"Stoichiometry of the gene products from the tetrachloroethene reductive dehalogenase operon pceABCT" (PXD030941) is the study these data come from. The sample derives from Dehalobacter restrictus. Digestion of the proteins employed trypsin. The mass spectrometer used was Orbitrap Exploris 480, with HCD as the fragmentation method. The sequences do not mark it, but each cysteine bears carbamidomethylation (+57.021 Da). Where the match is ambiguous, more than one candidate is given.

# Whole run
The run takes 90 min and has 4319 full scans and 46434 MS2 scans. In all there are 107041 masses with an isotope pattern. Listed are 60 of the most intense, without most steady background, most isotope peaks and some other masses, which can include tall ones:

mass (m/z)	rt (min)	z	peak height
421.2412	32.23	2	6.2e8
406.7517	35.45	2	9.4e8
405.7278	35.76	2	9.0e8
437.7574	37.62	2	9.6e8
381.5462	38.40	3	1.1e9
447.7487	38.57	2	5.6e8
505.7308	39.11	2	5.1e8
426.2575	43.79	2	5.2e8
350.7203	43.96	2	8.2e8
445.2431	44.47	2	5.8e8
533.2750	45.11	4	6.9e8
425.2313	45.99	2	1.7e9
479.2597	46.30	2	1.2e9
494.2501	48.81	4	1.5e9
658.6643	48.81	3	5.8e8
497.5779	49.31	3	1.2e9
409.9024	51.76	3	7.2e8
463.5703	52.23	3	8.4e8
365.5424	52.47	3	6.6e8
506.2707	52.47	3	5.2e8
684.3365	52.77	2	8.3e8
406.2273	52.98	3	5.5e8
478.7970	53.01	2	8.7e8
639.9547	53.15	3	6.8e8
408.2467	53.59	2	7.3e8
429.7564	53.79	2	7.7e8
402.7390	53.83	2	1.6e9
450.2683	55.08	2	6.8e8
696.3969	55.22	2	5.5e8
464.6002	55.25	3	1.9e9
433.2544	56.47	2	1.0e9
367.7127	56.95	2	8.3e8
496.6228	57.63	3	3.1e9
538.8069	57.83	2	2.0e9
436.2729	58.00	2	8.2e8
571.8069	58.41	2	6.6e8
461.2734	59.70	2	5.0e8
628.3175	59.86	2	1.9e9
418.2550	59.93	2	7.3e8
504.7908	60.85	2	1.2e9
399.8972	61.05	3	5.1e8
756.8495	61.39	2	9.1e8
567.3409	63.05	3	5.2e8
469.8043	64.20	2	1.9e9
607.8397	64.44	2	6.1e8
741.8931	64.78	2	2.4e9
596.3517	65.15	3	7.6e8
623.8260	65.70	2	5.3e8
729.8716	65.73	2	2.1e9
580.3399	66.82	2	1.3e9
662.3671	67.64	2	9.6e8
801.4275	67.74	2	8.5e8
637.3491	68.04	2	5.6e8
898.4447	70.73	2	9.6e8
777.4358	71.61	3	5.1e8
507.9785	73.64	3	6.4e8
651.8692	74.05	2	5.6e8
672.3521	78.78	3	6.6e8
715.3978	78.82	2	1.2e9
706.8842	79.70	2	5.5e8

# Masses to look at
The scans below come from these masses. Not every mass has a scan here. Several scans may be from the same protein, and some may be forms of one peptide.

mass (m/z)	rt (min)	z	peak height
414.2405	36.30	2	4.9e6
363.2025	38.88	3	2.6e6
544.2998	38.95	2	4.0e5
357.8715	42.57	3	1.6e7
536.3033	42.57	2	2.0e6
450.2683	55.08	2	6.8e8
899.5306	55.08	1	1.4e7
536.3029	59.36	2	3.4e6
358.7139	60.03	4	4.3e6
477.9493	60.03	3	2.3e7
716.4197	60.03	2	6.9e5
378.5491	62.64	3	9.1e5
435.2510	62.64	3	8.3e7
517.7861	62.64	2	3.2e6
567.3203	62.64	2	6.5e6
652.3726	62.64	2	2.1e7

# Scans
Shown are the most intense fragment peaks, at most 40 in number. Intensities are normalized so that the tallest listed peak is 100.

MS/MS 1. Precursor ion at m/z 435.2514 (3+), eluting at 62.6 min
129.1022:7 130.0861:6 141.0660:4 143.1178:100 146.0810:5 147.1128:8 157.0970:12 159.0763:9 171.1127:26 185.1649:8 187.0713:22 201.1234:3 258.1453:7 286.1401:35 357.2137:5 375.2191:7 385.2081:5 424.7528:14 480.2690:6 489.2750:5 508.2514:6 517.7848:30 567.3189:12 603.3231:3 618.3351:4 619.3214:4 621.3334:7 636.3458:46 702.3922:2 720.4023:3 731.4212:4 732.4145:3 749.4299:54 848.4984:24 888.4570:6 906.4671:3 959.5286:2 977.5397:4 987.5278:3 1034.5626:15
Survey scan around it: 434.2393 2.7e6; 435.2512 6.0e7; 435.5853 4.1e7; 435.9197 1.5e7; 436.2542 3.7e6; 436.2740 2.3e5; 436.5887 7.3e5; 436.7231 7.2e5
Best match: GLVGEVIGRFEK
Confidence in the match: very high, 99%
Also possible: none found
Marked peaks: 129.1022: y1-H2O, 130.0861: y1-NH3, 143.1178: a2, 147.1128: y1, 157.0970: internal-VG, 159.0763: internal-GE-CO, 171.1127: b2, 187.0713: internal-GE, 258.1453: y2-H2O, 286.1401: internal-VGE, 375.2191: y6(2+), 385.2081: internal-VGEV, 424.7528: y7(2+), 480.2690: y8-H2O(2+), 489.2750: y8(2+), 517.7848: y9(2+), 567.3189: y10(2+), 618.3351: y5-H2O, 619.3214: y5-NH3, 636.3458: y5, 731.4212: y6-H2O, 749.4299: y6, 848.4984: y7, 959.5286: y8-H2O, 977.5397: y8, 1034.5626: y9

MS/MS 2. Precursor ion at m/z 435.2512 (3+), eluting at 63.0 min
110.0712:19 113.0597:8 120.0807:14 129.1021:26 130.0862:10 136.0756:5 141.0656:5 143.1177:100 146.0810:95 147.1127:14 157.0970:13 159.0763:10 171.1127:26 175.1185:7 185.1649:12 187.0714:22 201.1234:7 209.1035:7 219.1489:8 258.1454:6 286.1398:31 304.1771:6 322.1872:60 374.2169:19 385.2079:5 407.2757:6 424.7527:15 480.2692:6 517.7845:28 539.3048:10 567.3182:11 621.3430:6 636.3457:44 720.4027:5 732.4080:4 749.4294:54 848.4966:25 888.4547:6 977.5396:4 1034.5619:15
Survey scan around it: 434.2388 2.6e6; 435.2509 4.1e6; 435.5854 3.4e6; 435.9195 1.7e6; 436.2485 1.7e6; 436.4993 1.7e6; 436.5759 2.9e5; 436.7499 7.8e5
Same precursor as scan 1 and at about the same time. Recurring here: that scan's y5, y6, y7, y7(2+), y8, y9, y9(2+) and y10(2+).
Best match: GLVGEVIGRFEK
Confidence in the match: very high, 99%
Also possible: none found
Marked peaks: 120.0807: immonium F, 129.1021: y1-H2O, 130.0862: y1-NH3, 143.1177: a2, 147.1127: y1, 157.0970: internal-VG, 159.0763: internal-GE-CO, 171.1127: b2, 187.0714: internal-GE, 258.1454: y2-H2O, 286.1398: internal-VGE, 304.1771: internal-RF, 385.2079: internal-VGEV, 424.7527: y7(2+), 480.2692: y8-H2O(2+), 517.7845: y9(2+), 567.3182: y10(2+), 636.3457: y5, 732.4080: y6-NH3, 749.4294: y6, 848.4966: y7, 977.5396: y8, 1034.5619: y9

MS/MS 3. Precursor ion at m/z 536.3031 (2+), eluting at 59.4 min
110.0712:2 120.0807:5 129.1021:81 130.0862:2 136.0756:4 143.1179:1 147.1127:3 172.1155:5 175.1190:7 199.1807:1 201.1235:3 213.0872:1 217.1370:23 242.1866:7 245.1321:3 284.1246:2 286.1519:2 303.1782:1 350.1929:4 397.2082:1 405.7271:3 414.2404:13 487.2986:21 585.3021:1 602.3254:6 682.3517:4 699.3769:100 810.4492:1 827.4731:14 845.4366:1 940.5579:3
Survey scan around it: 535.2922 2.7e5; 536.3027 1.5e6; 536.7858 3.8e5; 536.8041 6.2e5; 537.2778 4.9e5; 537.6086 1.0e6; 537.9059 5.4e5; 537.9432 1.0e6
Best match: MLKPDAIQR
Confidence in the match: very high, 99%
Also possible: none found
Marked peaks: 175.1190: y1, 213.0872: internal-PD, 217.1370: a2, 242.1866: internal-LK, 245.1321: b2, 284.1246: internal-PDA, 286.1519: y2-NH3, 303.1782: y2, 350.1929: y6(2+), 397.2082: internal-PDAI, 405.7271: y7-NH3(2+), 414.2404: y7(2+), 487.2986: y4, 585.3021: b5, 602.3254: y5, 682.3517: y6-NH3, 699.3769: y6, 810.4492: y7-NH3, 827.4731: y7, 940.5579: y8

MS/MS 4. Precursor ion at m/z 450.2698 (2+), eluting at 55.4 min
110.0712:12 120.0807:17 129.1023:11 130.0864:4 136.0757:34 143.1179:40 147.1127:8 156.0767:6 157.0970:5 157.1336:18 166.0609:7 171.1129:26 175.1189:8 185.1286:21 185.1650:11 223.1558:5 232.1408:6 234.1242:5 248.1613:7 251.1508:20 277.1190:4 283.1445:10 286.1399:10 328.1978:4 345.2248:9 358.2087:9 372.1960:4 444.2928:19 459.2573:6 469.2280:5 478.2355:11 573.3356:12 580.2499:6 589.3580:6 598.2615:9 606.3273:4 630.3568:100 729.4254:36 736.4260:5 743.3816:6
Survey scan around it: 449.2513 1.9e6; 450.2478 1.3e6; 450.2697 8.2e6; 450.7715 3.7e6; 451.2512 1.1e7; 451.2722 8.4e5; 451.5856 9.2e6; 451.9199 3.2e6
Compared with scan 2, the neutral mass is about 404.21 Da lighter. Recurring here: scan 2's b2. Shifted by that mass: scan 2's y5 to 232.1408 (y2 here), y6 to 345.2248 (y3 here), y7 to 444.2928 (y4 here), y8 to 573.3356 (y5 here), y9 to 630.3568 (y6 here).
Best match: GLVGEVIGR
Confidence in the match: very high, 99%
Also possible: none found
Marked peaks: 129.1023: internal-VG-CO, 143.1179: a2, 157.0970: internal-VG, 171.1129: b2, 175.1189: y1, 232.1408: y2, 286.1399: internal-VGE, 328.1978: y3-NH3, 345.2248: y3, 444.2928: y4, 573.3356: y5, 630.3568: y6, 729.4254: y7
Apparently also in the isolation window: IALVPDHFTPNK (3+, m/z 451.25): 147.1127: y1, 185.1286: b2, 358.2087: y3, 459.2573: y4, 606.3273: y5, 743.3816: y6

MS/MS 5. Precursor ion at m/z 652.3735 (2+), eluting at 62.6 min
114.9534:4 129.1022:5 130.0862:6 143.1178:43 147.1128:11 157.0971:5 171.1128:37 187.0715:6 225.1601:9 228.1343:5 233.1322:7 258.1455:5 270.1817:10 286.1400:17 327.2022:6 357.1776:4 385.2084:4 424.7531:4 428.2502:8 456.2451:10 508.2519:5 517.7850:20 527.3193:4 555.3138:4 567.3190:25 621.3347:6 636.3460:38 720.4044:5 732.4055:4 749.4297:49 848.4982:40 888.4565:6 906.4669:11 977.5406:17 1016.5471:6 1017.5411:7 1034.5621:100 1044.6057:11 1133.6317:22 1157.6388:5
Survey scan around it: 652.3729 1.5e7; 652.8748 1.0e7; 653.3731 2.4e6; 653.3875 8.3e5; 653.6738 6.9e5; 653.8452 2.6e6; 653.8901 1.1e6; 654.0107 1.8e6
Same neutral mass as scan 1, at another charge and at about the same time. The peaks in common include that scan's y5, y6, y7, y7(2+), y8, y9, y9(2+) and y10(2+).
Best match: GLVGEVIGRFEK
Confidence in the match: very high, 99%
Also possible: none found
Marked peaks: 129.1022: y1-H2O, 130.0862: y1-NH3, 143.1178: a2, 147.1128: y1, 157.0971: internal-VG, 171.1128: b2, 187.0715: internal-GE, 258.1455: y2-H2O, 270.1817: b3, 286.1400: internal-VGE, 327.2022: b4, 385.2084: internal-VGEV, 424.7531: y7(2+), 428.2502: a5, 456.2451: b5, 517.7850: y9(2+), 527.3193: a6, 555.3138: b6, 567.3190: y10(2+), 636.3460: y5, 732.4055: y6-NH3, 749.4297: y6, 848.4982: y7, 977.5406: y8, 1016.5471: y9-H2O, 1017.5411: y9-NH3, 1034.5621: y9, 1133.6317: y10, 1157.6388: b11

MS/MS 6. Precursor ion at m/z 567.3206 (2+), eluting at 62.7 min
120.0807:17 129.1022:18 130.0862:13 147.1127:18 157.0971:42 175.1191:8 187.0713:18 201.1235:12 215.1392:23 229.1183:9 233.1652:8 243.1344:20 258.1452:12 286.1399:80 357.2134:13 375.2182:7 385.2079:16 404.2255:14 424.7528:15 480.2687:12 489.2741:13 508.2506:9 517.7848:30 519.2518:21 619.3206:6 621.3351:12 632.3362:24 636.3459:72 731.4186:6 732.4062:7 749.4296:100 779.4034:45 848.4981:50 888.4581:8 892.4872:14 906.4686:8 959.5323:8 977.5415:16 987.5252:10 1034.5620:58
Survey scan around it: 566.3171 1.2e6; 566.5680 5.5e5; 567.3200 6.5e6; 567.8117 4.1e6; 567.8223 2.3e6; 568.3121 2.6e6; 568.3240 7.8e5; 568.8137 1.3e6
Against scan 2, the neutral mass is about 170.11 Da lighter. The two peak together, so the shorter may have broken off the longer in the ion source. Recurring here: scan 2's y1, y5, y6, y7, y7(2+), y8, y9 and y9(2+).
Best match: VGEVIGRFEK
Confidence in the match: very high, 99%
Also possible: none found
Marked peaks: 120.0807: immonium F, 129.1022: a2, 130.0862: y1-NH3, 147.1127: y1, 157.0971: b2, 187.0713: internal-GE, 201.1235: internal-EV-CO, 229.1183: internal-EV, 258.1452: a3, 286.1399: b3, 357.2134: a4, 375.2182: y6(2+), 385.2079: b4, 424.7528: y7(2+), 480.2687: y8-H2O(2+), 489.2741: y8(2+), 517.7848: y9(2+), 619.3206: y5-NH3, 636.3459: y5, 731.4186: y6-H2O, 732.4062: y6-NH3, 749.4296: y6, 848.4981: y7, 959.5323: y8-H2O, 977.5415: y8, 987.5252: b9, 1034.5620: y9

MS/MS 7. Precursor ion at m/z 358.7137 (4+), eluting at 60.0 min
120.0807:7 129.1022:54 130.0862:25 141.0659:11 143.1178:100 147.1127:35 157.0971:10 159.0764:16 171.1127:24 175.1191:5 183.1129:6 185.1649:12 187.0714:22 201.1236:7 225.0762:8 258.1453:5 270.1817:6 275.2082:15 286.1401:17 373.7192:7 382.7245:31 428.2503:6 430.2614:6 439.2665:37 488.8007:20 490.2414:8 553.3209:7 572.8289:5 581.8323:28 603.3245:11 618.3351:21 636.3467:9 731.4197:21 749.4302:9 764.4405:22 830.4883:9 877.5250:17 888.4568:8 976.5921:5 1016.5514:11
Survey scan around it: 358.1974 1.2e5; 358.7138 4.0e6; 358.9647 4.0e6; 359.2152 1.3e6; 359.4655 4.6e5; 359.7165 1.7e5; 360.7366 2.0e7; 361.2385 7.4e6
Against scan 5, this peptide measures about 128.09 Da heavier. Recurring here: scan 5's b2, b3 and y1. Moved by the same mass, divided by the ion's charge: scan 5's y5 to 764.4405 (y6 here), y6 to 877.5250 (y7 here), y7 to 976.5921 (y8 here), y7(2+) to 488.8007 (y8(2+) here), y9(2+) to 581.8323 (y10(2+) here).
Best match: GLVGEVIGRFEKK
Confidence in the match: very high, 99%
Also possible: none found
Marked peaks: 120.0807: immonium F, 129.1022: y1-H2O, 130.0862: y1-NH3, 143.1178: a2, 147.1127: y1, 157.0971: internal-VG, 159.0764: internal-GE-CO, 171.1127: b2, 187.0714: internal-GE, 258.1453: internal-EK, 270.1817: b3, 275.2082: y2, 286.1401: internal-VGE, 373.7192: y6-H2O(2+), 382.7245: y6(2+), 430.2614: y7-H2O(2+), 439.2665: y7(2+), 488.8007: y8(2+), 490.2414: internal-GRFE, 553.3209: y9(2+), 572.8289: y10-H2O(2+), 581.8323: y10(2+), 764.4405: y6, 877.5250: y7, 976.5921: y8

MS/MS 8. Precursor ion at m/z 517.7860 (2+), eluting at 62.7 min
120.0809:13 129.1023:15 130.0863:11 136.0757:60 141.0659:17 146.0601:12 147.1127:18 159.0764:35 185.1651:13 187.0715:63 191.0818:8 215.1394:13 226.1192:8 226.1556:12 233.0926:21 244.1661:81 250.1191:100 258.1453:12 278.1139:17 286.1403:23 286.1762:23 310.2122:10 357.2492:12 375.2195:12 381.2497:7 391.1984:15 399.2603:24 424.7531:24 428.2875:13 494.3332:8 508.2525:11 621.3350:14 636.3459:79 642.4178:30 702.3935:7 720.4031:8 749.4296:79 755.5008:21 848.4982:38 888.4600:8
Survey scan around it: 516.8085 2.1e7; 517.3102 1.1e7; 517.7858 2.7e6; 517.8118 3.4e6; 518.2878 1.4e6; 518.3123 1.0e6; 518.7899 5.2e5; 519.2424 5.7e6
Relative to scan 6, the neutral mass is about 99.07 Da lighter. The two peak together, so the shorter may have broken off the longer in the ion source. The peaks in common include that scan's y1, y5, y6, y6(2+), y7 and y7(2+). Shifted by that mass: that scan's b3 to 187.0715 (b2 here), b4 to 286.1403 (b3 here), b9 to 888.4600 (b8 here).
Best match: GEVIGRFEK
Confidence in the match: very high, 98%
Also possible: none found
Marked peaks: 120.0809: immonium F, 129.1023: y1-H2O, 130.0863: y1-NH3, 147.1127: y1, 159.0764: a2, 187.0715: b2, 258.1453: a3, 286.1403: b3, 375.2195: y6(2+), 424.7531: y7(2+), 636.3459: y5, 749.4296: y6, 848.4982: y7, 888.4600: b8

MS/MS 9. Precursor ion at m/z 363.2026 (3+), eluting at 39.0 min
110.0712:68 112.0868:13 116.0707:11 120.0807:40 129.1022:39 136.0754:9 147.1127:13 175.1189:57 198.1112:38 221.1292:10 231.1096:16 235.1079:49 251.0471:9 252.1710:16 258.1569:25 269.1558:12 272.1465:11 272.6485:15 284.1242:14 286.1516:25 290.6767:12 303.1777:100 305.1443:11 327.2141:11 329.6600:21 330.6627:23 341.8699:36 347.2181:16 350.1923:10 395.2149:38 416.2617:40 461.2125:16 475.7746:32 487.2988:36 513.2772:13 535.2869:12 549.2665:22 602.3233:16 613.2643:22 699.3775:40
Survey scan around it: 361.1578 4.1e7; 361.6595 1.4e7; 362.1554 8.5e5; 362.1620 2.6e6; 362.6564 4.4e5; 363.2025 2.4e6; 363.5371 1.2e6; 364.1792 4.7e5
Compared with scan 3, this peptide measures about 15.99 Da heavier. Recurring here: scan 3's y1, y2, y4, y5, y6 and y6(2+).
Best match: M[Oxidation]LKPDAIQR
Confidence in the match: very high, 99%
Also possible: none found
Marked peaks: 112.0868: immonium R-NH3, 175.1189: y1, 284.1242: internal-PDA, 286.1516: y2-NH3, 303.1777: y2, 341.8699: prec-CH4SO(3+), 350.1923: y6(2+), 416.2617: y3, 487.2988: y4, 602.3233: y5, 699.3775: y6

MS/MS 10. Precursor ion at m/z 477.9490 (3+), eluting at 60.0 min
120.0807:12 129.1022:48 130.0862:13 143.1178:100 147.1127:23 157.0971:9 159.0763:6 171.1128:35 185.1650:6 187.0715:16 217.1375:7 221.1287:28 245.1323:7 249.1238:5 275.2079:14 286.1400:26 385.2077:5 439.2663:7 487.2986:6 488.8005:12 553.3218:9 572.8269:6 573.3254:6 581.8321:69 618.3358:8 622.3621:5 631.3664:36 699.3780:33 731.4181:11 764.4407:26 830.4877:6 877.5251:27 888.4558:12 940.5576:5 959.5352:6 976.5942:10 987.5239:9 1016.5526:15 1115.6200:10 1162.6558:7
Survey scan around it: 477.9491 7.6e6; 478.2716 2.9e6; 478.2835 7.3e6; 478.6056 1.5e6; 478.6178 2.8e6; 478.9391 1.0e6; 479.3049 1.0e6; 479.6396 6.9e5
The same neutral mass as scan 7, at another charge and at about the same time. Recurring here: scan 7's y2, y6, y7, y7(2+), y8, y8(2+), y9(2+) and y10(2+).
Best match: GLVGEVIGRFEKK
Confidence in the match: very high, 99%
Also possible: none found
Marked peaks: 120.0807: immonium F, 129.1022: y1-H2O, 130.0862: y1-NH3, 143.1178: a2, 147.1127: y1, 157.0971: internal-VG, 159.0763: internal-GE-CO, 171.1128: b2, 187.0715: internal-GE, 275.2079: y2, 286.1400: internal-VGE, 385.2077: internal-VGEV, 439.2663: y7(2+), 488.8005: y8(2+), 553.3218: y9(2+), 572.8269: y10-H2O(2+), 573.3254: y10-H2O(2+) M+1, 581.8321: y10(2+), 622.3621: y11-H2O(2+), 631.3664: y11(2+), 764.4407: y6, 877.5251: y7, 976.5942: y8, 1162.6558: y10

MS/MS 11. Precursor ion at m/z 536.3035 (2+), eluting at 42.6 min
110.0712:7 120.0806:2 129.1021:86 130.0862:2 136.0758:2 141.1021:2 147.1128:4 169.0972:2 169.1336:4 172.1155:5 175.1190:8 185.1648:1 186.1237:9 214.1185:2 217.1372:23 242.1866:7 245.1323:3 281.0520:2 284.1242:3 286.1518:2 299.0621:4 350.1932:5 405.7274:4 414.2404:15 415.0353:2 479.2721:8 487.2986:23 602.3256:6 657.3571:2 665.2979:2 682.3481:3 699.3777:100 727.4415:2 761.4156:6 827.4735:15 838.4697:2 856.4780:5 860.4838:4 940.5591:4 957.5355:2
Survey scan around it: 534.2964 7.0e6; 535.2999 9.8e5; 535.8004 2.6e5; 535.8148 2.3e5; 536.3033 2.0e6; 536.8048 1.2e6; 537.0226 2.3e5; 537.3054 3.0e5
The same precursor as scan 3, but 17 min earlier. Recurring here: scan 3's y1, y4, y5, y6, y6(2+), y7, y7(2+) and y8.
Best match: MLKPDAIQR
Confidence in the match: very high, 99%
Also possible: none found
Marked peaks: 175.1190: y1, 217.1372: a2, 242.1866: internal-LK, 245.1323: b2, 284.1242: internal-PDA, 286.1518: y2-NH3, 350.1932: y6(2+), 405.7274: y7-NH3(2+), 414.2404: y7(2+), 487.2986: y4, 602.3256: y5, 682.3481: y6-NH3, 699.3777: y6, 827.4735: y7, 940.5591: y8

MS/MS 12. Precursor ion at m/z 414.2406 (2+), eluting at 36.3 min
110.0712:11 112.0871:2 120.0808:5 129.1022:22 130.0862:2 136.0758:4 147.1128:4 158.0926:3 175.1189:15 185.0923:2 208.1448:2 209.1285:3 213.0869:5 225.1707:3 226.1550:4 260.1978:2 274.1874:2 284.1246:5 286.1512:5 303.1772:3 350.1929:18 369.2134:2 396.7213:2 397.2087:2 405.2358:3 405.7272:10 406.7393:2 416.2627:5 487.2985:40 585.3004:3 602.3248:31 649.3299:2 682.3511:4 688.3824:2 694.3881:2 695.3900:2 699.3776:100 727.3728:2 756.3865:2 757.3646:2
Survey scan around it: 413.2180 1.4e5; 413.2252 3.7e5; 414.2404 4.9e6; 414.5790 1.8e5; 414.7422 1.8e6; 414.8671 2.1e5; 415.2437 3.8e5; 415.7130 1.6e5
Relative to scan 3, this peptide measures about 244.12 Da lighter. Shared peaks include that scan's y1, y2, y4, y5, y6 and y6(2+).
Best match: KPDAIQR
Confidence in the match: very high, 99%
Also possible: none found
Marked peaks: 112.0871: immonium R-NH3, 158.0926: y1-NH3, 175.1189: y1, 185.0923: internal-PD-CO, 208.1448: b2-H2O, 209.1285: b2-NH3, 213.0869: internal-PD, 226.1550: b2, 284.1246: internal-PDA, 286.1512: y2-NH3, 303.1772: y2, 350.1929: y6(2+), 397.2087: internal-PDAI, 405.2358: prec-H2O(2+), 405.7272: prec-NH3(2+), 416.2627: y3, 487.2985: y4, 585.3004: y5-NH3, 602.3248: y5, 682.3511: y6-NH3, 699.3776: y6

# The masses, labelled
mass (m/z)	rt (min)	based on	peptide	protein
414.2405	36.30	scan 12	KPDAIQR	ndk
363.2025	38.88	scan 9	M[Oxidation]LKPDAIQR	ndk
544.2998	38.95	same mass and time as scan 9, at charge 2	M[Oxidation]LKPDAIQR	ndk
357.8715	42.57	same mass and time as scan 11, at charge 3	MLKPDAIQR	ndk
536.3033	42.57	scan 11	MLKPDAIQR	ndk
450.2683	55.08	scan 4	GLVGEVIGR	ndk
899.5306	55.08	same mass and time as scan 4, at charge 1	GLVGEVIGR	ndk
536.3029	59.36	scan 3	MLKPDAIQR	ndk
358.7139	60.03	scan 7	GLVGEVIGRFEKK	ndk
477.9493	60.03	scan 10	GLVGEVIGRFEKK	ndk
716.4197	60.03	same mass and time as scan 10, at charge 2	GLVGEVIGRFEKK	ndk
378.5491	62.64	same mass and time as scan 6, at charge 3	VGEVIGRFEK	ndk
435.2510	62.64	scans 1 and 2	GLVGEVIGRFEK	ndk
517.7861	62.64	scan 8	GEVIGRFEK	ndk
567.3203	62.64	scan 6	VGEVIGRFEK	ndk
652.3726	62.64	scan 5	GLVGEVIGRFEK	ndk

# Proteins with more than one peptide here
- Scans 1, 2, 3, 4, 5, 6, 7, 8, 9, 10, 11 and 12: 7 peptides of Nucleoside diphosphate kinase (ndk, A0A857DFB3). These scans cover residues 7-28 of its 149 residues.